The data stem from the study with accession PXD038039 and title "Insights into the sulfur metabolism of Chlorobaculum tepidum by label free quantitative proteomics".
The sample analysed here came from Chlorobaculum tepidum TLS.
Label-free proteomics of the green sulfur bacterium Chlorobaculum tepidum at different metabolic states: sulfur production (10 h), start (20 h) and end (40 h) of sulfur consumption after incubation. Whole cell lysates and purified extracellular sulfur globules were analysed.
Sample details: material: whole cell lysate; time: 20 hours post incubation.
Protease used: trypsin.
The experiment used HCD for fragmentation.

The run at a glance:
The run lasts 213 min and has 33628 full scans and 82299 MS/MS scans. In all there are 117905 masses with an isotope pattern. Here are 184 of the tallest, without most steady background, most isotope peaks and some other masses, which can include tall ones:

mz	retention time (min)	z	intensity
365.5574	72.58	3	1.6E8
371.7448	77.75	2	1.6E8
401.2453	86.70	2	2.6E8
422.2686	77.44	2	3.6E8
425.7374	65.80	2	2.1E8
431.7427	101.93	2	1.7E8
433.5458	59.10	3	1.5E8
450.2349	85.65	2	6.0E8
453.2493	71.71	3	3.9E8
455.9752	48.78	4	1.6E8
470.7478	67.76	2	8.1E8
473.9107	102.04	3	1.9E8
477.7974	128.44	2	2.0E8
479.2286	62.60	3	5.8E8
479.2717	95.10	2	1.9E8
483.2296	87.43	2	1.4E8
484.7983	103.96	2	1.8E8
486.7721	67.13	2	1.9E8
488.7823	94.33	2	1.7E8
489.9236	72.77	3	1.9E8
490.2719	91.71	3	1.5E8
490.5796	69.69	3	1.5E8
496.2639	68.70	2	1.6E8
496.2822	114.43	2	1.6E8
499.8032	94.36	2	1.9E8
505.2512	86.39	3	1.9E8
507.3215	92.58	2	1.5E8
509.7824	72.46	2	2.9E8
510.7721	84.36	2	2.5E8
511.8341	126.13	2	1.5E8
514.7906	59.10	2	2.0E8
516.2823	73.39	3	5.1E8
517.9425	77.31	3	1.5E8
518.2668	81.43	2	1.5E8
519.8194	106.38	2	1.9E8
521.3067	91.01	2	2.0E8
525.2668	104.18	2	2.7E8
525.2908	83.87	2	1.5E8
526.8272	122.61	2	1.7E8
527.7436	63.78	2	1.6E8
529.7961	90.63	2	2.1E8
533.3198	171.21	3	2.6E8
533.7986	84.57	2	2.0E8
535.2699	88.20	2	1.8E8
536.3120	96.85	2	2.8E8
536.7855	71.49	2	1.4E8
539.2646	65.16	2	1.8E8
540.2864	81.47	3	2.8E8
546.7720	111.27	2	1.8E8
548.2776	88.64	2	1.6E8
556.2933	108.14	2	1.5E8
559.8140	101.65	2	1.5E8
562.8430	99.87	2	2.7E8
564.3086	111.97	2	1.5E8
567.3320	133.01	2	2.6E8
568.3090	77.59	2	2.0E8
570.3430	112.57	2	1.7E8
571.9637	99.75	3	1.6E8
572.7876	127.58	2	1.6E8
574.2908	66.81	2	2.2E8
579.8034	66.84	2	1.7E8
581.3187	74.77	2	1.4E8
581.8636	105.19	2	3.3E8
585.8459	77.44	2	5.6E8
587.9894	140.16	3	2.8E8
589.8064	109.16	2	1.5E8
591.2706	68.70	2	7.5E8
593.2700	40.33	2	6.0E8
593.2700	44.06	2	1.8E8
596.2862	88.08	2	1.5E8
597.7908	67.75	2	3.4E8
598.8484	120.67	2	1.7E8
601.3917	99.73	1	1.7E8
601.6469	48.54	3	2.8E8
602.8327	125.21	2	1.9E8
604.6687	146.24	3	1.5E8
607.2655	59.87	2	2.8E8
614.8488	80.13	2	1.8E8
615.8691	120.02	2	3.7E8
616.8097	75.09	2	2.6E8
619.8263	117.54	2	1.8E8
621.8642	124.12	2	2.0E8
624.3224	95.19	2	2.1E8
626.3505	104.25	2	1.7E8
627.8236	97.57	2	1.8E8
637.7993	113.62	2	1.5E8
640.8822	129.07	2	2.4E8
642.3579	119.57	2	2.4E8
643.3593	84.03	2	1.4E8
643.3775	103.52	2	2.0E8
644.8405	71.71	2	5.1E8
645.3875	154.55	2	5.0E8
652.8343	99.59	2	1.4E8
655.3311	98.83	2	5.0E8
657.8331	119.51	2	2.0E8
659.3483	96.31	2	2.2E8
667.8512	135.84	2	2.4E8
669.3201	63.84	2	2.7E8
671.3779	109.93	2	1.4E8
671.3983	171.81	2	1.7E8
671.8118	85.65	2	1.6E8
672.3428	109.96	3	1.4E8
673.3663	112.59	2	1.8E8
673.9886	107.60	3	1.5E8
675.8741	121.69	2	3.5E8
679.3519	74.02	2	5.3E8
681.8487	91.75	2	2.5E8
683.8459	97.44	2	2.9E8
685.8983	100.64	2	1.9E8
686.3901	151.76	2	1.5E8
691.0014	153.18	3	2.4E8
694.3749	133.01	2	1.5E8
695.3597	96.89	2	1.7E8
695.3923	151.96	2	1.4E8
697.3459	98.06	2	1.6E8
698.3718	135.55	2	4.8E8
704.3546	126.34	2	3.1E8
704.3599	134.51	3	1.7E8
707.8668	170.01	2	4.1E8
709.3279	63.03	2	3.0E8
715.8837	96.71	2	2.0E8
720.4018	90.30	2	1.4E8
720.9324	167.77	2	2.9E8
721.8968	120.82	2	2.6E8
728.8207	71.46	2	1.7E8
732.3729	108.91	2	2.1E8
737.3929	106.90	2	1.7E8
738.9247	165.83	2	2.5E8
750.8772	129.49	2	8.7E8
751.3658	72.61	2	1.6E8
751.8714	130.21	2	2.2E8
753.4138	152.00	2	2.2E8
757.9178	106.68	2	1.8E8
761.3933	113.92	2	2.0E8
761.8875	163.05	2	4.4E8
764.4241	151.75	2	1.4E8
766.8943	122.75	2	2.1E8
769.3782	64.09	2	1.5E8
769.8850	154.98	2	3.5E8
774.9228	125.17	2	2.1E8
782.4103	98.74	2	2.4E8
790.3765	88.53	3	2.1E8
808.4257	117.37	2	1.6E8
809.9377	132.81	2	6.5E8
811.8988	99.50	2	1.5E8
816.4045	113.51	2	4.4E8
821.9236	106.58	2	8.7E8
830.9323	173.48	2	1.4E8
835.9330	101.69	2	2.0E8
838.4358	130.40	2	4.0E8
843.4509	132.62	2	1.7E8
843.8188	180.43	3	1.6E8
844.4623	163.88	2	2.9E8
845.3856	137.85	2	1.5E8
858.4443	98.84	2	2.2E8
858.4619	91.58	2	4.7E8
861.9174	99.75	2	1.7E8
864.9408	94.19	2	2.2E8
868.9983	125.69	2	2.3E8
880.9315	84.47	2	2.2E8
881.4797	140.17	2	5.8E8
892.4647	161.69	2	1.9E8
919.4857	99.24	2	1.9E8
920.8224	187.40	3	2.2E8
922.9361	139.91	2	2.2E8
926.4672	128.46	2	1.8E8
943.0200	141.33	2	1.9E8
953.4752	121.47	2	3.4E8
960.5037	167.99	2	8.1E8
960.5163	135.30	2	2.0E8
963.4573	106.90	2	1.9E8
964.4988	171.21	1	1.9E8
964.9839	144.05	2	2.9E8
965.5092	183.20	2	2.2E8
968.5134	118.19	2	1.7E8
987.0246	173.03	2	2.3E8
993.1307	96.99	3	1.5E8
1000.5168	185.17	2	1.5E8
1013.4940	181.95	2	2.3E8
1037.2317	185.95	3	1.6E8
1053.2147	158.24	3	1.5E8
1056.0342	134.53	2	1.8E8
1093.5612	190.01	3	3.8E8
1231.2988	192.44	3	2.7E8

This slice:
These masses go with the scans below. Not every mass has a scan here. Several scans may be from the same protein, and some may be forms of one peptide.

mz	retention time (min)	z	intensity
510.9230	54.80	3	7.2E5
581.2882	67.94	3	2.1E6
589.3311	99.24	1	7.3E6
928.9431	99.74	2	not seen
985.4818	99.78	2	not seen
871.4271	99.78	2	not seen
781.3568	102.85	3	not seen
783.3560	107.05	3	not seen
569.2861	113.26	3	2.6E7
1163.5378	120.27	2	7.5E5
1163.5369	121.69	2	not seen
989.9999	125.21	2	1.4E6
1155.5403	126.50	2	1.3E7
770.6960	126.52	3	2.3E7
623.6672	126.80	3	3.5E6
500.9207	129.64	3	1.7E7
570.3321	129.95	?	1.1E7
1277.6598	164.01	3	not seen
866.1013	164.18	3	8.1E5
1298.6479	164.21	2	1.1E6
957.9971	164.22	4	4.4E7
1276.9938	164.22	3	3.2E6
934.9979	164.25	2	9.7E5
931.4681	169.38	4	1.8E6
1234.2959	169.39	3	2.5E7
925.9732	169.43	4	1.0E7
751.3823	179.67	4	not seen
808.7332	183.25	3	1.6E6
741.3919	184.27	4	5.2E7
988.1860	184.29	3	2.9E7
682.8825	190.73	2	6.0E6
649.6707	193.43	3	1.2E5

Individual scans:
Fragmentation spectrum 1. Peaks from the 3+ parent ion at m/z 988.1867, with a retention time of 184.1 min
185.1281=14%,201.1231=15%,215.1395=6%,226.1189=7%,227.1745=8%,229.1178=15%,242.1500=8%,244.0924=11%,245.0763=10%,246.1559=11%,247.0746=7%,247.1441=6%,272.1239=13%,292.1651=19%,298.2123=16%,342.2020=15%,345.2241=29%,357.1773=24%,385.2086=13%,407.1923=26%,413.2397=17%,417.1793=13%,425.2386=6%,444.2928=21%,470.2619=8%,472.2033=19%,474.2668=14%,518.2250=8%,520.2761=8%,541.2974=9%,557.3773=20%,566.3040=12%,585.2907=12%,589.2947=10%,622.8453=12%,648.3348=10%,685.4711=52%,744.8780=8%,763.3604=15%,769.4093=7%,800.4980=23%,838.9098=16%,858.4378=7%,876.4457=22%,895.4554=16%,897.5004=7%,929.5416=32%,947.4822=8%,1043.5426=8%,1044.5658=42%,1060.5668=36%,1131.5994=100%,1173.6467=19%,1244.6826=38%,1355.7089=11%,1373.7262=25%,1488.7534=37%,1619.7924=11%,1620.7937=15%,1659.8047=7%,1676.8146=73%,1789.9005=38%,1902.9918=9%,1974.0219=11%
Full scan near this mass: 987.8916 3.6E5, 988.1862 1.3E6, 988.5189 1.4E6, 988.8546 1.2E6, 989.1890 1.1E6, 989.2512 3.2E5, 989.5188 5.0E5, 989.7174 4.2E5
Interpreted peaks: 246.16: y(2) +AR, 345.22: y(3) +V, 444.29: y(4) +V, 557.38: y(5) +L, 685.47: y(6) +K, 800.50: y(7) +D, 929.54: y(8) +E, 1044.57: y(9) +D, 1131.60: y(10) +S, 566.30: y(10) 2+, 1244.68: y(11) +L, 622.85: y(11) 2+, 1373.73: y(12) +E, 1488.75: y(13) +D, 744.88: y(13) 2+, 1619.79: y(14) +M, 1676.81: y(15) +G, 838.91: y(15) 2+, 1789.90: y(16) +L, 895.46: y(16) 2+, 1902.99: y(17) +I, 1974.02: y(18) +A, 292.17: b(2) +YK, 407.19: b(3) +D, 520.28: b(4) +L, 648.33: b(5) +Q, 763.36: b(6) +D, 876.45: b(7) +I, 1060.57: b(9) +IA, 1173.65: b(10) +I, 1355.71: y(12)-H2O, 858.44: b(7)-H2O, 1043.54: b(9)-NH3, 185.13: int(IA), 201.12: int(LS), 227.17: int(II), 229.12: int(DL), 242.15: int(LQ), 244.09: int(QD), 245.08: int(DE), 247.07: int(MD), 298.21: int(IIA), 342.20: int(DII), 357.18: int(DLQ), 413.24: int(DIIA), 417.18: int(LGMD), 470.26: int(LQDI), 472.20: int(DLQD), 1620.79: y(14) iso1
Sequence: YKDLQDIIAILGMDELSDEDKLVVAR, near certain

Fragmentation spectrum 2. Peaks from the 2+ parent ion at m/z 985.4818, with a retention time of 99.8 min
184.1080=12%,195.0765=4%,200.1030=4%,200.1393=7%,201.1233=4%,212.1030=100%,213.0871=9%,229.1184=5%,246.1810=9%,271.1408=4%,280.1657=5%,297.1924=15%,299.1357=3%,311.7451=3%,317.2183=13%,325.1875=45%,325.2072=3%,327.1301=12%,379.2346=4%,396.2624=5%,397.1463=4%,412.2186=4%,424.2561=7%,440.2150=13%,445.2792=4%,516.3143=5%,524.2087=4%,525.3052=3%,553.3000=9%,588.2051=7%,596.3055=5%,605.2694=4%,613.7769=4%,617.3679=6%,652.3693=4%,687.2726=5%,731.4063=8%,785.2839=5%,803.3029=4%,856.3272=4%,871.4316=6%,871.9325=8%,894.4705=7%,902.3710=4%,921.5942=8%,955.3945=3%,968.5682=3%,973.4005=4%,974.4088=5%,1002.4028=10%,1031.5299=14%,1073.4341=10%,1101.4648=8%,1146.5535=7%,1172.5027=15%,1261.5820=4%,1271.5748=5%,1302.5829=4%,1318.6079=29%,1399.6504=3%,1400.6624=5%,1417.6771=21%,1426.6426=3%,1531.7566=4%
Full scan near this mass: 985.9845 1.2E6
Interpreted peaks: 246.18: y(2) +VK, 317.22: y(3) +A, 445.28: y(4) +Q, 516.31: y(5) +A, 617.37: y(6) +T, 731.41: y(7) +N, 894.47: y(8) +Y, 1031.53: y(9) +H, 1146.55: y(10) +D, 1261.58: y(11) +D, 1318.61: y(12) +G, 1417.68: y(13) +V, 871.43: y(16) 2+ +PNI, 229.12: b(2) +LD, 440.22: b(4) +PN, 553.30: b(5) +I, 652.37: b(6) +V, 1399.65: y(13)-H2O, 1400.66: y(13)-NH3, 201.12: a(2), 412.22: a(4), 525.31: a(5), 271.14: int(AQA), 325.19: int(PNI), 327.13: int(DPN), 424.26: int(PNIV), 596.31: int(PNIVGD), 871.93: y(16) 2+ iso1
Sequence: LDPNIVGDDHYNTAQAVK, near certain

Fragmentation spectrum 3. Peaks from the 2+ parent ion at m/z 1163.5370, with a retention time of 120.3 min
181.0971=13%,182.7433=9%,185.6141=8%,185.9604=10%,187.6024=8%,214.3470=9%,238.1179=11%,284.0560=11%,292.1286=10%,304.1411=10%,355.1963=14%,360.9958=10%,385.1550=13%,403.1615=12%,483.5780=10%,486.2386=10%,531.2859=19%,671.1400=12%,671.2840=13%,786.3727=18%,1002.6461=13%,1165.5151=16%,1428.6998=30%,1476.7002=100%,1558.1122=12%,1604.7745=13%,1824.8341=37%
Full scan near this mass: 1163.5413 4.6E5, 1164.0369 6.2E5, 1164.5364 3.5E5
Interpreted peaks: 531.29: y(4), 1165.52: y(10), 1476.70: y(13) +PTL, 1604.77: y(14) +Q, 1824.83: y(16) +GY, 403.16: b(4), 181.10: b(2)-CH4SO, 385.16: b(4)-H2O, 786.37: b(8)-CH4SO, 292.13: int(YQ), 355.20: int(PSAV)
Sequence: M[Oxidation]PSAVGYQPTLSTEMGELQDR, very likely

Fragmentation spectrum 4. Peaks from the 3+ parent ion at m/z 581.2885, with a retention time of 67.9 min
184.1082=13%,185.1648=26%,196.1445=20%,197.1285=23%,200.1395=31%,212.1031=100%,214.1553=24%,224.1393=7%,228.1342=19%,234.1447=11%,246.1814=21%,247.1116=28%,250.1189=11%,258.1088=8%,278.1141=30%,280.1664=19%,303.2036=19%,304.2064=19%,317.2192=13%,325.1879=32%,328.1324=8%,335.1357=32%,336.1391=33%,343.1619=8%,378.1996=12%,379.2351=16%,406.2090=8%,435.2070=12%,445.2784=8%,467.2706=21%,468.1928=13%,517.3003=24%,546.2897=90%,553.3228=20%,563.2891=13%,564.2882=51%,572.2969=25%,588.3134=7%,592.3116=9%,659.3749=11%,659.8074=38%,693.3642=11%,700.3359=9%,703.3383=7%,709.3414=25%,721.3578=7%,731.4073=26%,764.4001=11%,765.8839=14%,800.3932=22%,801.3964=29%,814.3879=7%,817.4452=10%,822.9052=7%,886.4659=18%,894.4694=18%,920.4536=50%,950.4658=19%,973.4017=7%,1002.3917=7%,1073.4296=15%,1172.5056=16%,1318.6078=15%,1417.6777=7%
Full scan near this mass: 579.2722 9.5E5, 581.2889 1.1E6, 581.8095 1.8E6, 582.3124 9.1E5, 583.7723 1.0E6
Compared with scan 2, this peptide measures about 228.11 Da lighter. Shared peaks include that scan's y(2), y(3), y(4), y(7), y(8), y(12) and y(13). Moved by the same mass: scan 2's b(4) to 212.10 (b(2) here), b(5) to 325.19 (b(3) here).
Interpreted peaks: 246.18: y(2) +VK, 317.22: y(3) +A, 445.28: y(4) +Q, 731.41: y(7) +NTA, 894.47: y(8) +Y, 1318.61: y(12), 659.81: y(12) 2+, 1417.68: y(13) +V, 709.34: y(13) 2+, 765.88: y(14) 2+ +I, 822.91: y(15) 2+ +N, 212.10: b(2) +PN, 325.19: b(3) +I, 700.34: y(13)-H2O 2+, 814.39: y(15)-NH3 2+, 184.11: a(2)
Sequence: PNIVGDDHYNTAQAVK, near certain

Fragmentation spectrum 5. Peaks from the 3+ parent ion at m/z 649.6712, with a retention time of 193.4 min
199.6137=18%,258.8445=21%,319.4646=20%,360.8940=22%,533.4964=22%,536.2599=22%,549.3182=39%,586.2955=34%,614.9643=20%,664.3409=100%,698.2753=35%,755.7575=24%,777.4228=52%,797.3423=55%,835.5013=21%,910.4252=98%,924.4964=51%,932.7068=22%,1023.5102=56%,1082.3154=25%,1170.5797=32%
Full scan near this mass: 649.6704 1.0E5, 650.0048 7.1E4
Interpreted peaks: 549.32: y(4), 664.34: y(5) +D, 777.42: y(6) +I, 924.50: y(7) +F, 698.28: b(6), 797.34: b(7) +V, 910.43: b(8) +L, 1023.51: b(9) +L, 1170.58: b(10) +F
Sequence: [Glu->pyro-Glu]-EEEGRDVLLFIDNIFR, long shot

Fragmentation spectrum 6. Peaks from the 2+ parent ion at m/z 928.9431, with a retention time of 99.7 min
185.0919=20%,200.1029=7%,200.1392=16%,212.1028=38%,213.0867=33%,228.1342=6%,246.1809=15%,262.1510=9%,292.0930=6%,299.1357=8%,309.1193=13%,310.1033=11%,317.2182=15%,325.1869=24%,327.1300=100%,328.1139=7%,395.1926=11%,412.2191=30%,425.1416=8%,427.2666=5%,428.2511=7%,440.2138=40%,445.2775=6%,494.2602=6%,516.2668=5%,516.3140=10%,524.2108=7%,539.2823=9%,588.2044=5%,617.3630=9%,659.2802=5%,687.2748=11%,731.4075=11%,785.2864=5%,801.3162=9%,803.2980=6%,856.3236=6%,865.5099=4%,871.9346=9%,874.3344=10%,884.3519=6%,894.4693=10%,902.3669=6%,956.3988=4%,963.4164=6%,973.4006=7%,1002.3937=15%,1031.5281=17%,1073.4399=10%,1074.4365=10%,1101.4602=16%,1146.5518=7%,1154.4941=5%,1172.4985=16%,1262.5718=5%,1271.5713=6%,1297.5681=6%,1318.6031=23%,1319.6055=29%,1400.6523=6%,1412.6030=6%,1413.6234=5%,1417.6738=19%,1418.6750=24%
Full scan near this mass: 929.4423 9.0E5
Relative to scan 2, the neutral mass is about 113.08 Da lighter. Recurring here: that scan's y(5), y(6), y(7), y(8), y(9), y(10), y(12) and y(13). Moved by the same mass: that scan's b(4) to 327.13 (b(3) here), b(5) to 440.21 (b(4) here), b(6) to 539.28 (b(5) here).
Interpreted peaks: 246.18: y(2) +VK, 317.22: y(3) +A, 445.28: y(4) +Q, 516.31: y(5) +A, 617.36: y(6) +T, 731.41: y(7) +N, 894.47: y(8) +Y, 1031.53: y(9) +H, 516.27: y(9) 2+, 1146.55: y(10) +D, 1318.60: y(12) +GD, 1417.67: y(13) +V, 213.09: b(2) +DP, 327.13: b(3) +N, 440.21: b(4) +I, 539.28: b(5) +V, 963.42: b(9), 1412.60: b(13), 427.27: y(4)-H2O, 428.25: y(4)-NH3, 1400.65: y(13)-NH3, 309.12: b(3)-H2O, 310.10: b(3)-NH3, 185.09: a(2), 299.14: a(3), 412.22: a(4), 200.10: int(AQ), 200.14: int(NI-CO), 212.10: int(PN), 228.13: int(NI), 325.19: int(PNI), 425.14: int(GDDH), 1319.61: y(12) iso1, 1418.68: y(13) iso1
Sequence: DPNIVGDDHYNTAQAVK, near certain

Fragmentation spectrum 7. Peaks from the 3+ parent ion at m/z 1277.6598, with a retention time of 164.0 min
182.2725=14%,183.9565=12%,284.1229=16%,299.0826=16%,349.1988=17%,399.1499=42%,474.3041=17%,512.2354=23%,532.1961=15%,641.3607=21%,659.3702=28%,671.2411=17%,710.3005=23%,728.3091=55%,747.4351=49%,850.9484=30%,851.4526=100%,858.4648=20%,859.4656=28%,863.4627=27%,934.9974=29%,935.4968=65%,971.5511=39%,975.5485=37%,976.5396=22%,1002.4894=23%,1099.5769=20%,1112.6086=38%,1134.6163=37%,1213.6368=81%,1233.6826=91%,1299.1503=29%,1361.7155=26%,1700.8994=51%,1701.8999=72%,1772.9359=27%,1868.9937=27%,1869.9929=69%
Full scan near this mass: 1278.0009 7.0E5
Interpreted peaks: 474.30: y(4), 747.44: y(7) +ATT, 975.55: y(9) +LD, 1112.61: y(10) +H, 1700.90: y(16), 850.95: y(16) 2+, 1868.99: y(18) +PA, 935.00: y(18) 2+, 1099.58: y(21) 2+ +LTD, 659.37: b(7), 858.46: b(9) +QA, 971.55: b(10) +I, 1134.62: b(11) +Y, 1233.68: b(12) +V, 641.36: b(7)-H2O, 284.12: int(PAD), 399.15: int(PADD), 512.24: int(PADDL), 851.45: y(16) 2+ iso1, 859.47: b(9) iso1, 935.50: y(18) 2+ iso1, 1701.90: y(16) iso1, 1869.99: y(18) iso1
Sequence: KGSVTSVQAIYVPADDLTDPAPATAFTHLDATTVLSR via the M+2 peak, very likely

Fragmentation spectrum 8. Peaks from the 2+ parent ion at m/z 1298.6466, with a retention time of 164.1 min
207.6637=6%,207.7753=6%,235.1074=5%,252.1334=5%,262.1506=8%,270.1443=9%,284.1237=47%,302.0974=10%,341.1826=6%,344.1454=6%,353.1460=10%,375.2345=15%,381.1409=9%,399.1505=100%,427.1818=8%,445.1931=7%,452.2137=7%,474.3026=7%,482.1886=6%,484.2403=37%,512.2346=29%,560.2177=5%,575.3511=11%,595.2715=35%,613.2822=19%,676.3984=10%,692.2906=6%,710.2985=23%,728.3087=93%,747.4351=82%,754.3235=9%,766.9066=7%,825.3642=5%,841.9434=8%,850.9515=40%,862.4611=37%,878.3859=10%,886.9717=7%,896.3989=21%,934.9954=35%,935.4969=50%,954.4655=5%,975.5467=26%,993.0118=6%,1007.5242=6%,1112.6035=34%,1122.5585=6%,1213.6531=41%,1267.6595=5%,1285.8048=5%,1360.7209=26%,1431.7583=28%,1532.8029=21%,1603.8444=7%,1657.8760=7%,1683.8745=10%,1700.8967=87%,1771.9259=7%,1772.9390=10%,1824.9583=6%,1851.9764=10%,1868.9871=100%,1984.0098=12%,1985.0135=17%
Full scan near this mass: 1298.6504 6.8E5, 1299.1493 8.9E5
Interpreted peaks: 262.15: y(2) +SR, 375.23: y(3) +L, 474.30: y(4) +V, 575.35: y(5) +T, 676.40: y(6) +T, 747.44: y(7) +A, 862.46: y(8) +D, 975.55: y(9) +L, 1112.60: y(10) +H, 1213.65: y(11) +T, 1360.72: y(12) +F, 1431.76: y(13) +A, 1532.80: y(14) +T, 766.91: y(14) 2+, 1603.84: y(15) +A, 1700.90: y(16) +P, 850.95: y(16) 2+, 1771.93: y(17) +A, 1868.99: y(18) +P, 935.00: y(18) 2+, 1984.01: y(19) +D, 284.12: b(3) +PAD, 399.15: b(4) +D, 512.23: b(5) +L, 613.28: b(6) +T, 728.31: b(7) +D, 825.36: b(8) +P, 896.40: b(9) +A, 1683.87: y(16)-NH3, 841.94: y(16)-H2O 2+, 381.14: b(4)-H2O, 595.27: b(6)-H2O, 710.30: b(7)-H2O, 878.39: b(9)-H2O, 484.24: a(5), 252.13: int(PAT-H2O), 270.14: int(PAT), 302.10: int(ADD), 341.18: int(APAT), 344.15: int(DDL), 445.19: int(DDLT), 935.50: y(18) 2+ iso1, 1772.94: y(17) iso1, 1985.01: y(19) iso1
Sequence: PADDLTDPAPATAFTHLDATTVLSR, near certain

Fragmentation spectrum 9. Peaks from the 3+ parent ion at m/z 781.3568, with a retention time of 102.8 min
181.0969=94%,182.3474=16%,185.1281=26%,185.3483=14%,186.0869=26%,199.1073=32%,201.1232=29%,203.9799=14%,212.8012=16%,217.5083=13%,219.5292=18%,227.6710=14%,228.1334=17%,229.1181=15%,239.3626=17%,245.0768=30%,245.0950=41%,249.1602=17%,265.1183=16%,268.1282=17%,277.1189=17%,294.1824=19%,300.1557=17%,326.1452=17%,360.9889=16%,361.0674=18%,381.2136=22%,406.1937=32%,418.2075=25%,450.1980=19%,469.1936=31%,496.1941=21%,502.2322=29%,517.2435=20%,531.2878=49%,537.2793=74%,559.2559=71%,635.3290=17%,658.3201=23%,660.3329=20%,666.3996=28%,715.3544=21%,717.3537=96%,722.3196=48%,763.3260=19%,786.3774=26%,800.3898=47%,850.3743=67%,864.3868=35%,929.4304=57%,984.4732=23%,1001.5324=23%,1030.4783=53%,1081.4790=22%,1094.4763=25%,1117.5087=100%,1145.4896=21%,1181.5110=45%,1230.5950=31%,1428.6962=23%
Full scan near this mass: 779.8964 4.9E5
Interpreted peaks: 418.21: y(3) +QDR, 531.29: y(4) +L, 660.33: y(5) +E, 717.35: y(6) +G, 864.39: y(7) +M[Oxidation], 1094.48: y(9) +TE, 1181.51: y(10) +S, 245.10: b(2) +M[Oxidation]P, 502.23: b(5) +SAV, 559.26: b(6) +G, 722.32: b(7) +Y, 850.37: b(8) +Q, 800.39: y(7)-CH4SO, 929.43: y(8)-CH4SO, 1030.48: y(9)-CH4SO, 1117.51: y(10)-CH4SO, 1428.70: y(13)-CH4SO, 181.10: b(2)-CH4SO, 268.13: b(3)-CH4SO, 658.32: b(7)-CH4SO, 786.38: b(8)-CH4SO, 984.47: b(10)-CH4SO, 1230.60: b(12)-H2O, 228.13: int(AVG), 300.16: int(GEL)
Sequence: M[Oxidation]PSAVGYQPTLSTEM[Oxidation]GELQDR, near certain

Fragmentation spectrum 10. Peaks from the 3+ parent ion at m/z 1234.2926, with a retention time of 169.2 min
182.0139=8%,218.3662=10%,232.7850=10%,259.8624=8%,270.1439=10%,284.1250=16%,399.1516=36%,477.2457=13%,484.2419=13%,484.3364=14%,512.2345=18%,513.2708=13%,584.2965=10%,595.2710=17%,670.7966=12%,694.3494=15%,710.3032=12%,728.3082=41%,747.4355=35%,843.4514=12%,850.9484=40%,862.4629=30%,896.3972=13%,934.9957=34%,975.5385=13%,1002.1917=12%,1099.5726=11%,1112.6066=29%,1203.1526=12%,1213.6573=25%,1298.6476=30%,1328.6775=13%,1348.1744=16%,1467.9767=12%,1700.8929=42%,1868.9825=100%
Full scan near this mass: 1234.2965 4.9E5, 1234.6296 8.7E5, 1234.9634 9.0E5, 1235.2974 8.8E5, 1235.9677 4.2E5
Compared with scan 8, the neutral mass is about 1104.58 Da heavier. The peaks in common include that scan's y(8), y(9), y(10), y(11), y(16), y(16) 2+, y(18) and y(18) 2+.
Interpreted peaks: 747.44: y(7), 862.46: y(8) +D, 975.54: y(9) +L, 1112.61: y(10) +H, 1213.66: y(11) +T, 1700.89: y(16), 850.95: y(16) 2+, 1868.98: y(18) +PA, 935.00: y(18) 2+, 1099.57: y(21) 2+ +LTD, 1298.65: y(25) 2+, 1348.17: y(26) 2+ +V, 843.45: b(9), 513.27: b(6)-H2O, 270.14: int(PAT), 284.13: int(PAD), 399.15: int(PADD), 512.23: int(PADDL)
Sequence: GSVTSVQAIYVPADDLTDPAPATAFTHLDATTVLSR, very likely

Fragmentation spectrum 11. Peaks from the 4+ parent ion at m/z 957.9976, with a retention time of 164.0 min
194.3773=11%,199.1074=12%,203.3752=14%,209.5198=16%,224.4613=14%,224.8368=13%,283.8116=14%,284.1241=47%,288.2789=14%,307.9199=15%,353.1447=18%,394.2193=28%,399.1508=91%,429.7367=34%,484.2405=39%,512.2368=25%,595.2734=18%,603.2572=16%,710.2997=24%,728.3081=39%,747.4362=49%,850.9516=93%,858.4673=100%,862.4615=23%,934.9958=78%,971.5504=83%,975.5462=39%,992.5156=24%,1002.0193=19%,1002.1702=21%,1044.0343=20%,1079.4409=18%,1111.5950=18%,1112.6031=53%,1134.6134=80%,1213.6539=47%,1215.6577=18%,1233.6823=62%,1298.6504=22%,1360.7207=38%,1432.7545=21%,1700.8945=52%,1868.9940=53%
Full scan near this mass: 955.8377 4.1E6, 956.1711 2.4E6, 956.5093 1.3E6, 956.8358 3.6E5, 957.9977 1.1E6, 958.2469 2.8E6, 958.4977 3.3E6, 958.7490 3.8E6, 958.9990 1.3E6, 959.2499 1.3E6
Relative to scan 10, this peptide measures about 128.11 Da heavier. Shared peaks include that scan's y(9), y(10), y(11), y(16), y(16) 2+, y(18), y(18) 2+ and y(25) 2+. Moved by the same mass: that scan's b(9) to 971.55 (b(10) here).
Interpreted peaks: 747.44: y(7), 862.46: y(8) +D, 975.55: y(9) +L, 1112.60: y(10) +H, 1213.65: y(11) +T, 1360.72: y(12) +F, 1700.89: y(16), 850.95: y(16) 2+, 1868.99: y(18) +PA, 935.00: y(18) 2+, 992.52: y(19) 2+ +D, 1298.65: y(25) 2+, 394.22: b(8) 2+, 858.47: b(9) +A, 429.74: b(9) 2+, 971.55: b(10) +I, 1134.61: b(11) +Y, 1233.68: b(12) +V, 284.12: int(PAD), 399.15: int(PADD), 512.24: int(PADDL)
Sequence: KGSVTSVQAIYVPADDLTDPAPATAFTHLDATTVLSR, very likely

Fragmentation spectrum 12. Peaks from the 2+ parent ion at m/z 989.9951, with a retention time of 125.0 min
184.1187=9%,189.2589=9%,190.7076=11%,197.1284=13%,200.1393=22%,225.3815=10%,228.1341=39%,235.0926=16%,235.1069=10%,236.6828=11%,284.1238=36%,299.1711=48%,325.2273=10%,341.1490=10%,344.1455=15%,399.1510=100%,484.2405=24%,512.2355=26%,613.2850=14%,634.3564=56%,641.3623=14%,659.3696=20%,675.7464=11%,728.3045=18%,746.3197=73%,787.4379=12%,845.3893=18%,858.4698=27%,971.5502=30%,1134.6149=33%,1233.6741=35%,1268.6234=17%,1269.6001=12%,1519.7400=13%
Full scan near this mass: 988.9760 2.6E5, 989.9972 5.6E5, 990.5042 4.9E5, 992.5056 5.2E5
Relative to scan 11, this peptide measures about 1849.99 Da lighter. Recurring here: that scan's b(9), b(10), b(11) and b(12).
Interpreted peaks: 235.09: y(2) +TD, 746.32: y(7), 845.39: y(8) +V, 659.37: b(7), 787.44: b(8) +Q, 858.47: b(9) +A, 971.55: b(10) +I, 1134.61: b(11) +Y, 1233.67: b(12) +V, 728.30: y(7)-H2O, 641.36: b(7)-H2O, 284.12: int(PAD), 299.17: int(VQA), 344.15: int(DDL), 399.15: int(PADD), 512.24: int(PADDL), 613.29: int(PADDLT)
Sequence: KGSVTSVQAIYVPADDLTD, very likely

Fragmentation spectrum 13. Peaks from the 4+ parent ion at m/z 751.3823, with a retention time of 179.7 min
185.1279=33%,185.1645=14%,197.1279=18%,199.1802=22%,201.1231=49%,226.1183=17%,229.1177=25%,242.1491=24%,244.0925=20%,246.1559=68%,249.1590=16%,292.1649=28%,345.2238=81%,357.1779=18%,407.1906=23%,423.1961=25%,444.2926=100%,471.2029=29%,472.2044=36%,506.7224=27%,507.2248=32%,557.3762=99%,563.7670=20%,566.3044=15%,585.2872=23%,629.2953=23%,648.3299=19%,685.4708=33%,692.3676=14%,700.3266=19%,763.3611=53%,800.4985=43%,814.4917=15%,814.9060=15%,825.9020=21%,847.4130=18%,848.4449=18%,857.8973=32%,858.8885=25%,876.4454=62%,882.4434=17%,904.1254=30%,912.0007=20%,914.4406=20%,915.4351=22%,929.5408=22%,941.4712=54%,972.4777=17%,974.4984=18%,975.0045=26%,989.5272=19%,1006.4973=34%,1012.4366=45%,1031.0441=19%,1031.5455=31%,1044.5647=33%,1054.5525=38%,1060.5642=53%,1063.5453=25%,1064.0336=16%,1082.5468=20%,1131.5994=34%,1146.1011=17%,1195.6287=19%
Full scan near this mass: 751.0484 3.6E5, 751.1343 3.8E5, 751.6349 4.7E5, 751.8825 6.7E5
Compared with scan 1, this peptide measures about 39.96 Da heavier. Shared peaks include scan 1's y(4), y(5), y(6), y(7), y(8), y(9), y(10) and y(10) 2+. Moved by the same mass, divided by the ion's charge: scan 1's y(15) 2+ to 858.89, y(16) 2+ to 915.44.
Interpreted peaks: 246.16: y(2) +AR, 345.22: y(3) +V, 444.29: y(4) +V, 557.38: y(5) +L, 685.47: y(6) +K, 800.50: y(7) +D, 929.54: y(8) +E, 1044.56: y(9) +D, 1131.60: y(10) +S, 566.30: y(10) 2+, 858.89: y(15) 2+, 915.44: y(16) 2+ +L, 1064.03: y(19) 2+ +IAI, 292.16: b(2) +YK, 407.19: b(3) +D, 648.33: b(5) +LQ, 763.36: b(6) +D, 876.45: b(7) +I, 989.53: b(8) +I, 1060.56: b(9) +A, 848.44: a(7), 185.13: int(IA), 201.12: int(LS), 229.12: int(DL), 242.15: int(LQ), 244.09: int(QD), 357.18: int(DLQ), 472.20: int(DLQD)
Sequence: YKDLQDIIAILGM[Oxidation]DELSDEDKLVVAR, carrying an aluminium ion in place of three protons (+23.958 Da) at an undetermined site, very likely

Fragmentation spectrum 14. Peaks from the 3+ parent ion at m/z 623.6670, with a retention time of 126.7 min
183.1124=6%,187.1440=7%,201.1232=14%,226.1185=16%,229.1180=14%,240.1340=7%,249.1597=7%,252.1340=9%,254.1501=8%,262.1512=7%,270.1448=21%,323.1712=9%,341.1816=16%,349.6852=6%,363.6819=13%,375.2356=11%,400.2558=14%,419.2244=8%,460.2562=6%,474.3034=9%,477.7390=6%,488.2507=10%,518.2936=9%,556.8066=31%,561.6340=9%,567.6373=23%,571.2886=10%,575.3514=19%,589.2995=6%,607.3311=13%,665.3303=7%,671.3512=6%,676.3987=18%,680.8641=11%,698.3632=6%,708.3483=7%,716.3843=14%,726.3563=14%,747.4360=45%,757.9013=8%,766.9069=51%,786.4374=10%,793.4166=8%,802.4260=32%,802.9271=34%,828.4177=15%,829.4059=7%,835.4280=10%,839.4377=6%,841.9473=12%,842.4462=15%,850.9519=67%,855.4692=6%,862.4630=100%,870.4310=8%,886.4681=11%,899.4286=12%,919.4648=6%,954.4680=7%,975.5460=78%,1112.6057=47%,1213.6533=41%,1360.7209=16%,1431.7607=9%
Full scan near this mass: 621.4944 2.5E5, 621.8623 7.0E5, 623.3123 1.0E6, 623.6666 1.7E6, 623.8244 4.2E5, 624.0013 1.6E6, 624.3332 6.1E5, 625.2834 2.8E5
Against scan 8, the neutral mass is about 727.30 Da lighter. The peaks in common include that scan's y(8), y(9), y(10), y(11), y(12), y(13), y(14) 2+ and y(16) 2+.
Interpreted peaks: 262.15: y(2) +SR, 375.24: y(3) +L, 474.30: y(4) +V, 575.35: y(5) +T, 676.40: y(6) +T, 747.44: y(7) +A, 862.46: y(8) +D, 975.55: y(9) +L, 1112.61: y(10) +H, 556.81: y(10) 2+, 1213.65: y(11) +T, 607.33: y(11) 2+, 1360.72: y(12) +F, 680.86: y(12) 2+, 1431.76: y(13) +A, 716.38: y(13) 2+, 766.91: y(14) 2+ +T, 802.43: y(15) 2+ +A, 850.95: y(16) 2+ +P, 567.64: y(16) 3+, 886.47: y(17) 2+ +A, 757.90: y(14)-H2O 2+, 793.42: y(15)-H2O 2+, 841.95: y(16)-H2O 2+, 842.45: y(16)-NH3 2+, 183.11: int(TV-H2O), 201.12: int(TV), 229.12: int(LD), 240.13: int(APA), 252.13: int(PAT-H2O), 270.14: int(PAT), 341.18: int(APAT), 488.25: int(PATAF), 589.30: int(PATAFT), 802.93: y(15) 2+ iso1
Sequence: PAPATAFTHLDATTVLSR, near certain

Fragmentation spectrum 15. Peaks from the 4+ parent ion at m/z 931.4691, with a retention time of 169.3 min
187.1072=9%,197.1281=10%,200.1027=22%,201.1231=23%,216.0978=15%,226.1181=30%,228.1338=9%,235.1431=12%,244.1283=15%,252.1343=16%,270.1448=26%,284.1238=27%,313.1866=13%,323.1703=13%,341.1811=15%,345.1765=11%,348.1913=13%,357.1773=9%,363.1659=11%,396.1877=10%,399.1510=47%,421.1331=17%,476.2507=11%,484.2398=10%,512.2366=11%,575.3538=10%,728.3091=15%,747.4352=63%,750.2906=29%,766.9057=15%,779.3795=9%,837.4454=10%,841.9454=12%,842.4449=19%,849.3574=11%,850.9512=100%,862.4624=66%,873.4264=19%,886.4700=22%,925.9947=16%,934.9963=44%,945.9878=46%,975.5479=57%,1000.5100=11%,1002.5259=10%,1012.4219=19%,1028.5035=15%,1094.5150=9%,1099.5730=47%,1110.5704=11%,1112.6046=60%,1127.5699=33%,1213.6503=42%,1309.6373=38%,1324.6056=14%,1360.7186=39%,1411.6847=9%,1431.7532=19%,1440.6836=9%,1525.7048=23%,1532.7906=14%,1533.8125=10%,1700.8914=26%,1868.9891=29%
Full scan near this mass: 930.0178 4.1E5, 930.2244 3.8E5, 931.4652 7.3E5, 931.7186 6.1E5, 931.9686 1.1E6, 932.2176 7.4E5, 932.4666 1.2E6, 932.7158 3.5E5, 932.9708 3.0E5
Interpreted peaks: 575.35: y(5), 747.44: y(7) +AT, 862.46: y(8) +D, 975.55: y(9) +L, 1112.60: y(10) +H, 1213.65: y(11) +T, 1360.72: y(12) +F, 1431.75: y(13) +A, 1532.79: y(14) +T, 766.91: y(14) 2+, 1700.89: y(16) +PA, 850.95: y(16) 2+, 886.47: y(17) 2+ +A, 1868.99: y(18) +P, 935.00: y(18) 2+, 1099.57: y(21) 2+ +LTD, 1309.64: y(25) 2+, 873.43: y(25) 3+, 244.13: b(3) +GSV, 345.18: b(4) +T, 1525.70: b(15), 841.95: y(16)-H2O 2+, 842.44: y(16)-NH3 2+, 925.99: y(18)-H2O 2+, 226.12: b(3)-H2O, 187.11: int(SV), 197.13: int(VP), 200.10: int(QA), 201.12: int(VT), 228.13: int(VQ), 252.13: int(PAT-H2O), 270.14: int(PAT), 284.12: int(DPA), 313.19: int(QAI), 341.18: int(APAT), 348.19: int(AIY), 421.13: int(PAD[Cation:Na]D), 476.25: int(QAIY)
Sequence: GSVTSVQAIYVPADDLTDPAPATAFTHLDATTVLSR plus a sodium ion in place of a proton (+21.982 Da), site not determined, toss-up

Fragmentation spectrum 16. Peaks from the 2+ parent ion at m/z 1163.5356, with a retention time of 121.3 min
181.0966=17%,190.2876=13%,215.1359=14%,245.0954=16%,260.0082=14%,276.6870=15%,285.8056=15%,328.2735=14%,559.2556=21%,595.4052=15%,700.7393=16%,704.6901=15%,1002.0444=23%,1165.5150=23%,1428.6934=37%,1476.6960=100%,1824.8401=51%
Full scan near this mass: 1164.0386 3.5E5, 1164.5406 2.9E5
Same precursor as scan 3. The peaks in common include scan 3's y(10), y(13) and y(16).
Interpreted peaks: 1165.52: y(10), 1476.70: y(13) +PTL, 1824.84: y(16) +GYQ, 245.10: b(2) +M[Oxidation]P, 559.26: b(6), 181.10: b(2)-CH4SO
Sequence: M[Oxidation]PSAVGYQPTLSTEMGELQDR, very likely

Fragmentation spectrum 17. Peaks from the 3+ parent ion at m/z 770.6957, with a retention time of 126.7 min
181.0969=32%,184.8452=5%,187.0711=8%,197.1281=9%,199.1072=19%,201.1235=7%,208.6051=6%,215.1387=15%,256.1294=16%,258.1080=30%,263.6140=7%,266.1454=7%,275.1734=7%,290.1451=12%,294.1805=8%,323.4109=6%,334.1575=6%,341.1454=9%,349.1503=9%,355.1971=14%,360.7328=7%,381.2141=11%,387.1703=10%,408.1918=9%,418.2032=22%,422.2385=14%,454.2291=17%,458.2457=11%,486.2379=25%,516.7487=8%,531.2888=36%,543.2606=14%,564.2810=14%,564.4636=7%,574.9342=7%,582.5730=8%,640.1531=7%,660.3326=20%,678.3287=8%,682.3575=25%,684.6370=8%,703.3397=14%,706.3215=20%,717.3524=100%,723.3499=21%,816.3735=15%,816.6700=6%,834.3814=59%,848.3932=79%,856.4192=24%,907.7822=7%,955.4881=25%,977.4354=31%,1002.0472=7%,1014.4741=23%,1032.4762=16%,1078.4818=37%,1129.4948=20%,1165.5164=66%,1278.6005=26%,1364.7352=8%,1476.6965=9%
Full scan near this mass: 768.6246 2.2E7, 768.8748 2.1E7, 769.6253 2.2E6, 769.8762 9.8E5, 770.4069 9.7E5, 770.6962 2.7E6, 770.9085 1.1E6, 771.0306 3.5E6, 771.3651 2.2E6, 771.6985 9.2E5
Compared with scan 16, this peptide measures about 15.99 Da lighter. Recurring here: scan 16's y(10) and y(13). Moved by the same mass: that scan's b(6) to 543.26.
Interpreted peaks: 290.15: y(2) +DR, 418.20: y(3) +Q, 531.29: y(4) +L, 266.15: y(4) 2+, 660.33: y(5) +E, 717.35: y(6) +G, 848.39: y(7) +M, 977.44: y(8) +E, 1078.48: y(9) +T, 1165.52: y(10) +S, 1278.60: y(11) +L, 1476.70: y(13) +PT, 387.17: b(4), 486.24: b(5) +V, 543.26: b(6) +G, 706.32: b(7) +Y, 834.38: b(8) +Q, 1032.48: b(10) +PT, 816.37: b(8)-H2O, 1014.47: b(10)-H2O, 458.25: a(5), 678.33: a(7), 181.10: int(PT-H2O), 187.07: int(GE), 197.13: int(TL-H2O), 199.11: int(PT), 201.12: int(LS), 215.14: int(TL), 256.13: int(PSA), 349.15: int(GYQ), 355.20: int(PSAV)
Sequence: MPSAVGYQPTLSTEMGELQDR, near certain

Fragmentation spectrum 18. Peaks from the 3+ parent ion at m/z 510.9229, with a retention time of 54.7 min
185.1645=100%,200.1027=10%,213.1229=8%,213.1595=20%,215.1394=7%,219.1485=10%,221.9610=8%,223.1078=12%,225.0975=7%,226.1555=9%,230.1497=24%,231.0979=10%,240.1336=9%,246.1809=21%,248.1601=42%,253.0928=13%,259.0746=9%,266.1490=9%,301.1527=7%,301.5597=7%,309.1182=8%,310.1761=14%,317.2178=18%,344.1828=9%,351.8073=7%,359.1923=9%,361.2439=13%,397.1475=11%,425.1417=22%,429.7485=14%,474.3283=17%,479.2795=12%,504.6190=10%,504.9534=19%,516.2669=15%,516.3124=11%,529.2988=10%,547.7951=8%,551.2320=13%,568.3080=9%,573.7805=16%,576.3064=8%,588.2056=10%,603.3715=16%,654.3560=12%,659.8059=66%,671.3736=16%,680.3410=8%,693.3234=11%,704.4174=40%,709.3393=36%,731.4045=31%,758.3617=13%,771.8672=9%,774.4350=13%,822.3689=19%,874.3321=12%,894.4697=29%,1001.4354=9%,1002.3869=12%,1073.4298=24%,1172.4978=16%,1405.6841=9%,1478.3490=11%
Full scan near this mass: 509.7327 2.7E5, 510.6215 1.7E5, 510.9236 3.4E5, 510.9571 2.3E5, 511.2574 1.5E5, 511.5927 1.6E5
Relative to scan 4, the neutral mass is about 211.10 Da lighter. Recurring here: that scan's y(2), y(3), y(7), y(8), y(12) 2+ and y(13) 2+.
Interpreted peaks: 246.18: y(2) +VK, 317.22: y(3) +A, 516.31: y(5) +AQ, 731.40: y(7) +NT, 894.47: y(8) +Y, 516.27: y(9) 2+ +H, 573.78: y(10) 2+ +D, 659.81: y(12) 2+ +GD, 709.34: y(13) 2+ +V, 213.16: b(2) +IV, 185.16: a(2), 301.15: int(TAQ), 425.14: int(GDDH)
Sequence: IVGDDHYNTAQAVK, near certain

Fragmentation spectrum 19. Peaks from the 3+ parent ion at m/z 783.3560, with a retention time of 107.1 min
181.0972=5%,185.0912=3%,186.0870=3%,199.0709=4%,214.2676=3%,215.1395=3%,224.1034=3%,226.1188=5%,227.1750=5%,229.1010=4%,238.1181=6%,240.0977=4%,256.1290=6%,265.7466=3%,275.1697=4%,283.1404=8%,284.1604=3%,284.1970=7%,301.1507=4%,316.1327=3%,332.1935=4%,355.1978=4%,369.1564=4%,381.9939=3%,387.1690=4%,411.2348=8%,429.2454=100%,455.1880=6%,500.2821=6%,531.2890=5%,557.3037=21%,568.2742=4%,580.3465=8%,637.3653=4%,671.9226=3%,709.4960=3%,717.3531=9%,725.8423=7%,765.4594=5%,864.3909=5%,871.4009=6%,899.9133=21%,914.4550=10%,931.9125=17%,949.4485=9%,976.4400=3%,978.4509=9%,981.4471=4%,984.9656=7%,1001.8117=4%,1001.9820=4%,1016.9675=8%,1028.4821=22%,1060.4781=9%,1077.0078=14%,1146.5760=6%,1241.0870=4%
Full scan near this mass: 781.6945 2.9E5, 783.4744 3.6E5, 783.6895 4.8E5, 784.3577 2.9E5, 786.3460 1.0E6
Interpreted peaks: 531.29: y(4), 717.35: y(6) +GE, 864.39: y(7) +M[Oxidation], 931.91: y(16) 2+, 981.45: y(17) 2+ +V, 1016.97: y(18) 2+ +A, 1060.48: y(19) 2+ +S, 229.10: b(2) +MP, 316.13: b(3) +S, 387.17: b(4) +A, 899.91: y(16)-CH4SO 2+, 949.45: y(17)-CH4SO 2+, 984.97: y(18)-CH4SO 2+, 1028.48: y(19)-CH4SO 2+, 369.16: b(4)-H2O
Sequence: MPSAVGYQPTLSTEM[Oxidation]GELQDR and a sodium ion in place of a proton (+21.982 Da), position not fixed by the fragments, toss-up

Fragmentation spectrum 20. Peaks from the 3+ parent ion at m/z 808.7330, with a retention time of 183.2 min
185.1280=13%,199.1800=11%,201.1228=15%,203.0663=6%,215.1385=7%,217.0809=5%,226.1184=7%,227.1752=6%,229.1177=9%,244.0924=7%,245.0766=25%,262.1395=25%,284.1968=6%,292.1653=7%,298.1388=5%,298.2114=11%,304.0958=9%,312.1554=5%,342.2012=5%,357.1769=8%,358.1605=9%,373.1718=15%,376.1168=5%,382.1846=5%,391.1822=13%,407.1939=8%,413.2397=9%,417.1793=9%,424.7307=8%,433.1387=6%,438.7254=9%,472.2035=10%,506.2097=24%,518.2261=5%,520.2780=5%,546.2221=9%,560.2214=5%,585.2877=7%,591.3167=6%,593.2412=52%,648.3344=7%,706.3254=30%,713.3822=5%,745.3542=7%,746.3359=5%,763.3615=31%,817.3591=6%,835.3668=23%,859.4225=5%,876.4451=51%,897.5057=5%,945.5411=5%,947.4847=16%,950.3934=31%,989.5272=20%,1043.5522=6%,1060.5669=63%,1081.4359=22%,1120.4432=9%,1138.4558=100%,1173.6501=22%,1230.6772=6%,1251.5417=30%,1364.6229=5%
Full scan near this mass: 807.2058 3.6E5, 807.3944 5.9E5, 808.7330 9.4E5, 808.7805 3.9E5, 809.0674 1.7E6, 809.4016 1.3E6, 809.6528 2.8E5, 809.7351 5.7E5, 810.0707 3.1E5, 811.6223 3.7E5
Relative to scan 1, the neutral mass is about 538.36 Da lighter. Recurring here: that scan's b(2), b(3), b(4), b(5), b(6), b(7), b(9) and b(10). Moved by the same mass: that scan's y(7) to 262.14 (y(2) here), y(8) to 391.18 (y(3) here), y(9) to 506.21 (y(4) here), y(10) to 593.24 (y(5) here), y(11) to 706.33 (y(6) here).
Interpreted peaks: 262.14: y(2) +DK, 391.18: y(3) +E, 506.21: y(4) +D, 593.24: y(5) +S, 706.33: y(6) +L, 835.37: y(7) +E, 950.39: y(8) +D, 1081.44: y(9) +M, 1138.46: y(10) +G, 1251.54: y(11) +L, 1364.62: y(12) +I, 292.17: b(2) +YK, 407.19: b(3) +D, 520.28: b(4) +L, 648.33: b(5) +Q, 763.36: b(6) +D, 382.18: b(6) 2+, 876.45: b(7) +I, 438.73: b(7) 2+, 989.53: b(8) +I, 1060.57: b(9) +A, 1173.65: b(10) +I, 373.17: y(3)-H2O, 817.36: y(7)-H2O, 1120.44: y(10)-H2O, 745.35: b(6)-H2O, 746.34: b(6)-NH3, 859.42: b(7)-NH3, 185.13: int(IA), 199.18: int(II-CO), 201.12: int(LS), 203.07: int(SD), 217.08: int(DE-CO), 227.18: int(II), 229.12: int(DL), 244.09: int(QD), 245.08: int(DE), 284.20: int(ILG), 298.21: int(IIA), 304.10: int(GMD), 342.20: int(DII), 357.18: int(DLQ), 358.16: int(DEL), 376.12: int(MDE), 413.24: int(DIIA), 417.18: int(LGMD), 433.14: int(GMDE), 472.20: int(DLQD)
Sequence: YKDLQDIIAILGMDELSDEDK, near certain

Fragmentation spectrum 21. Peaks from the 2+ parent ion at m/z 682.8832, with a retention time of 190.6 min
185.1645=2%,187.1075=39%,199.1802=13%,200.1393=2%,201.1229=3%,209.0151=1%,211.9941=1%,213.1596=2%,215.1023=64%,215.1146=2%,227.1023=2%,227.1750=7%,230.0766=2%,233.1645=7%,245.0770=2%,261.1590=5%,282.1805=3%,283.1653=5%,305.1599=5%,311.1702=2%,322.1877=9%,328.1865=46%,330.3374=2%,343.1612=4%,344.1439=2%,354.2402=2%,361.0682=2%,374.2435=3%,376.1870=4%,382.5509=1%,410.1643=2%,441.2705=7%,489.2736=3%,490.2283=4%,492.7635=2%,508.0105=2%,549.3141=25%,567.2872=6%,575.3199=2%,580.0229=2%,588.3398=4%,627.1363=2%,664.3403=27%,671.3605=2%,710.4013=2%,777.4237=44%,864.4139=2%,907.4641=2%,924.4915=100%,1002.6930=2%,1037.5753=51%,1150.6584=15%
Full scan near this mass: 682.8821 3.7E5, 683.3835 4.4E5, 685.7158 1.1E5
Interpreted peaks: 322.19: y(2) +FR, 549.31: y(4) +NI, 664.34: y(5) +D, 777.42: y(6) +I, 924.49: y(7) +F, 1037.58: y(8) +L, 1150.66: y(9) +L, 215.10: b(2) +DV, 328.19: b(3) +L, 441.27: b(4) +L, 588.34: b(5) +F, 305.16: y(2)-NH3, 907.46: y(7)-NH3, 187.11: a(2), 185.16: int(VL-CO), 199.18: int(LL-CO), 213.16: int(VL), 227.18: int(LL), 230.08: int(DN), 233.16: int(LF-CO), 261.16: int(LF), 343.16: int(IDN), 374.24: int(LLF), 376.19: int(FID), 489.27: int(LFID), 490.23: int(FIDN)
Sequence: DVLLFIDNIFR, near certain

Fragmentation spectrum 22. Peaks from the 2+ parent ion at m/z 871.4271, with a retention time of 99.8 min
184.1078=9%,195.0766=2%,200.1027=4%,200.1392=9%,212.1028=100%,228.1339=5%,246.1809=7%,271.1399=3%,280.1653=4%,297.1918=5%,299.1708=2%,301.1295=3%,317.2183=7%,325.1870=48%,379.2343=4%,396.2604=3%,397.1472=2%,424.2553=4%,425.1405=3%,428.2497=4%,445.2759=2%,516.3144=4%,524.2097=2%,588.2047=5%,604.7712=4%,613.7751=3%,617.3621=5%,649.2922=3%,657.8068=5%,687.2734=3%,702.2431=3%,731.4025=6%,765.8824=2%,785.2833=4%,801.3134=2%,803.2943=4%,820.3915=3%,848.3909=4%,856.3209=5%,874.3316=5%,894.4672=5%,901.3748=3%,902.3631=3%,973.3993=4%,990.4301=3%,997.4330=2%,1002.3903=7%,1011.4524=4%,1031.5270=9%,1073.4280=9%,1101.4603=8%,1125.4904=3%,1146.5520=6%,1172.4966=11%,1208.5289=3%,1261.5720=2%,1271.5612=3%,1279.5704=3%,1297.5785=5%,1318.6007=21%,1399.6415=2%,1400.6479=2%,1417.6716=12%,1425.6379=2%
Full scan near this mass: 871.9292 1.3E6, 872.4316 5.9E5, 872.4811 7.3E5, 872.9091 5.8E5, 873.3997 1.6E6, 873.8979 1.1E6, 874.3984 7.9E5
The same neutral mass as scan 4, at another charge, but 32 min later. Shared peaks include that scan's y(2), y(3), y(4), y(7), y(8), y(12), y(13) and y(14) 2+.
Interpreted peaks: 246.18: y(2) +VK, 317.22: y(3) +A, 445.28: y(4) +Q, 516.31: y(5) +A, 617.36: y(6) +T, 731.40: y(7) +N, 894.47: y(8) +Y, 1031.53: y(9) +H, 1146.55: y(10) +D, 1261.57: y(11) +D, 1318.60: y(12) +G, 1417.67: y(13) +V, 765.88: y(14) 2+ +I, 212.10: b(2) +PN, 325.19: b(3) +I, 424.26: b(4) +V, 848.39: b(8), 1011.45: b(9) +Y, 1125.49: b(10) +N, 613.78: b(11) 2+ +T, 1297.58: b(12) +A, 649.29: b(12) 2+, 1425.64: b(13) +Q, 428.25: y(4)-NH3, 1400.65: y(13)-NH3, 195.08: b(2)-NH3, 1208.53: b(11)-H2O, 604.77: b(11)-H2O 2+, 1279.57: b(12)-H2O, 184.11: a(2), 297.19: a(3), 396.26: a(4), 820.39: a(8), 200.10: int(AQ), 200.14: int(NI-CO), 228.13: int(NI), 271.14: int(AQA), 299.17: int(QAV), 301.13: int(HY), 425.14: int(GDDH)
Sequence: PNIVGDDHYNTAQAVK, near certain

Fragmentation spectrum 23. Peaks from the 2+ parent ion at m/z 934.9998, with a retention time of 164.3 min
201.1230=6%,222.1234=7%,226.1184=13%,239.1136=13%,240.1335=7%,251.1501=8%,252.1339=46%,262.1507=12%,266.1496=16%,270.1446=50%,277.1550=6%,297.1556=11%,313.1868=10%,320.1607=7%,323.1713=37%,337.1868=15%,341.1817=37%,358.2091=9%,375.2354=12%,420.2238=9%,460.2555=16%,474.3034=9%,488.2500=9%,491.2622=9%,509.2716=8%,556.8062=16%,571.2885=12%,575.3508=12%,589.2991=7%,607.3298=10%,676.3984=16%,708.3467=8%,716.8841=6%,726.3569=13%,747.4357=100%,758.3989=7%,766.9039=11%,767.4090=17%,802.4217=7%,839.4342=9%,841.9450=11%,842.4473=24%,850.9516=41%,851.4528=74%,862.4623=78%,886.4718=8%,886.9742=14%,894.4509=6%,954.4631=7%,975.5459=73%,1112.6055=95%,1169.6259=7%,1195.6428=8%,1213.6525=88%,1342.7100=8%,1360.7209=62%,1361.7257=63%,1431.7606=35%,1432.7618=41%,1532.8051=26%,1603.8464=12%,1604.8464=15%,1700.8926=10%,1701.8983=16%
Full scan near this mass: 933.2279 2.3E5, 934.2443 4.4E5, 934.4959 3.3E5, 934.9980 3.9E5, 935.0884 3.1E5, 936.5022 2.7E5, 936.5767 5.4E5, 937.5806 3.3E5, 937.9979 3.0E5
Same neutral mass as scan 14, at another charge, but 38 min later. The peaks in common include scan 14's y(11), y(11) 2+, y(12), y(13), y(14) 2+, y(15) 2+, y(16) 2+ and y(17) 2+.
Interpreted peaks: 262.15: y(2) +SR, 375.24: y(3) +L, 474.30: y(4) +V, 575.35: y(5) +T, 676.40: y(6) +T, 747.44: y(7) +A, 862.46: y(8) +D, 975.55: y(9) +L, 1112.61: y(10) +H, 556.81: y(10) 2+, 1213.65: y(11) +T, 607.33: y(11) 2+, 1360.72: y(12) +F, 1431.76: y(13) +A, 1532.81: y(14) +T, 766.90: y(14) 2+, 1603.85: y(15) +A, 802.42: y(15) 2+, 1700.89: y(16) +P, 850.95: y(16) 2+, 886.47: y(17) 2+ +A, 266.15: b(3) +PAP, 337.19: b(4) +A, 509.27: b(6) +TA, 894.45: b(9) +FTH, 358.21: y(3)-NH3, 1195.64: y(11)-H2O, 1342.71: y(12)-H2O, 758.40: y(14)-NH3 2+, 841.95: y(16)-H2O 2+, 420.22: b(5)-H2O, 491.26: b(6)-H2O, 201.12: int(TV), 239.11: int(TH), 240.13: int(APA), 251.15: int(HL), 252.13: int(PAT-H2O), 270.14: int(PAT), 320.16: int(TAF), 341.18: int(APAT), 488.25: int(PATAF), 589.30: int(PATAFT), 767.41: y(14) 2+ iso1, 851.45: y(16) 2+ iso1, 886.97: y(17) 2+ iso1, 1361.73: y(12) iso1, 1432.76: y(13) iso1, 1604.85: y(15) iso1, 1701.90: y(16) iso1
Sequence: PAPATAFTHLDATTVLSR, near certain

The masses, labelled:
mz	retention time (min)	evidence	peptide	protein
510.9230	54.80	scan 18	IVGDDHYNTAQAVK	atpD2
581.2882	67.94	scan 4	PNIVGDDHYNTAQAVK	atpD2
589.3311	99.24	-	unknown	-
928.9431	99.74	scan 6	DPNIVGDDHYNTAQAVK	atpD2
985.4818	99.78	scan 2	LDPNIVGDDHYNTAQAVK	atpD2
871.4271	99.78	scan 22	PNIVGDDHYNTAQAVK	atpD2
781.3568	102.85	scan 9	M[Oxidation]PSAVGYQPTLSTEM[Oxidation]GELQDR	atpD2
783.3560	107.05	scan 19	MPSAVGYQPTLSTEM[Oxidation]GELQDR and a sodium ion in place of a proton (+21.982 Da), position not fixed by the fragments (only a guess)	atpD2, if the peptide is right
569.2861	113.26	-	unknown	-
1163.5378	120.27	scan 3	M[Oxidation]PSAVGYQPTLSTEMGELQDR	atpD2
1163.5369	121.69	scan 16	M[Oxidation]PSAVGYQPTLSTEMGELQDR	atpD2
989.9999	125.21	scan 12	KGSVTSVQAIYVPADDLTD	atpD2
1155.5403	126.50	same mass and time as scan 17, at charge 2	MPSAVGYQPTLSTEMGELQDR	atpD2
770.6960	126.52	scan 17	MPSAVGYQPTLSTEMGELQDR	atpD2
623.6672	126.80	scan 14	PAPATAFTHLDATTVLSR	atpD2
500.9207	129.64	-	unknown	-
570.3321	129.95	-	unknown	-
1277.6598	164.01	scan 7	KGSVTSVQAIYVPADDLTDPAPATAFTHLDATTVLSR via the M+2 peak	atpD2
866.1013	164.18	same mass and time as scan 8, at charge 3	PADDLTDPAPATAFTHLDATTVLSR	atpD2
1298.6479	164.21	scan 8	PADDLTDPAPATAFTHLDATTVLSR	atpD2
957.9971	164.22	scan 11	KGSVTSVQAIYVPADDLTDPAPATAFTHLDATTVLSR	atpD2
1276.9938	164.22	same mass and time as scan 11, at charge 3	KGSVTSVQAIYVPADDLTDPAPATAFTHLDATTVLSR	atpD2
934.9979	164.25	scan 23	PAPATAFTHLDATTVLSR	atpD2
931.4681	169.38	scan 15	GSVTSVQAIYVPADDLTDPAPATAFTHLDATTVLSR, carrying a sodium ion in place of a proton (+21.982 Da) at an undetermined site (only a guess)	atpD2, if the peptide is right
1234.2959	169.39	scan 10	GSVTSVQAIYVPADDLTDPAPATAFTHLDATTVLSR	atpD2
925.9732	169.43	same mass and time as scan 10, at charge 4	GSVTSVQAIYVPADDLTDPAPATAFTHLDATTVLSR	atpD2
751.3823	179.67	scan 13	YKDLQDIIAILGM[Oxidation]DELSDEDKLVVAR + an aluminium ion in place of three protons (+23.958 Da) (site open)	atpD2
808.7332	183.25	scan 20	YKDLQDIIAILGMDELSDEDK	atpD2
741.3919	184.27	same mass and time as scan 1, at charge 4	YKDLQDIIAILGMDELSDEDKLVVAR	atpD2
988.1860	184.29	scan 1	YKDLQDIIAILGMDELSDEDKLVVAR	atpD2
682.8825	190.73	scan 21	DVLLFIDNIFR	atpD2
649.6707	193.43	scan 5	[Glu->pyro-Glu]-EEEGRDVLLFIDNIFR (only a guess)	atpD2, if the peptide is right

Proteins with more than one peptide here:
- Scans 1, 2, 3, 4, 6, 7, 8, 9, 10, 11, 12, 13, 14, 16, 17, 18, 20, 21, 22 and 23: 13 peptides of ATP synthase subunit beta 2 (atpD2, Q8KAC9). These scans cover residues 239-249, 264-284, 290-326, 347-364 and 370-395 of its 462 residues. Scans 5, 15 and 19 may belong here too.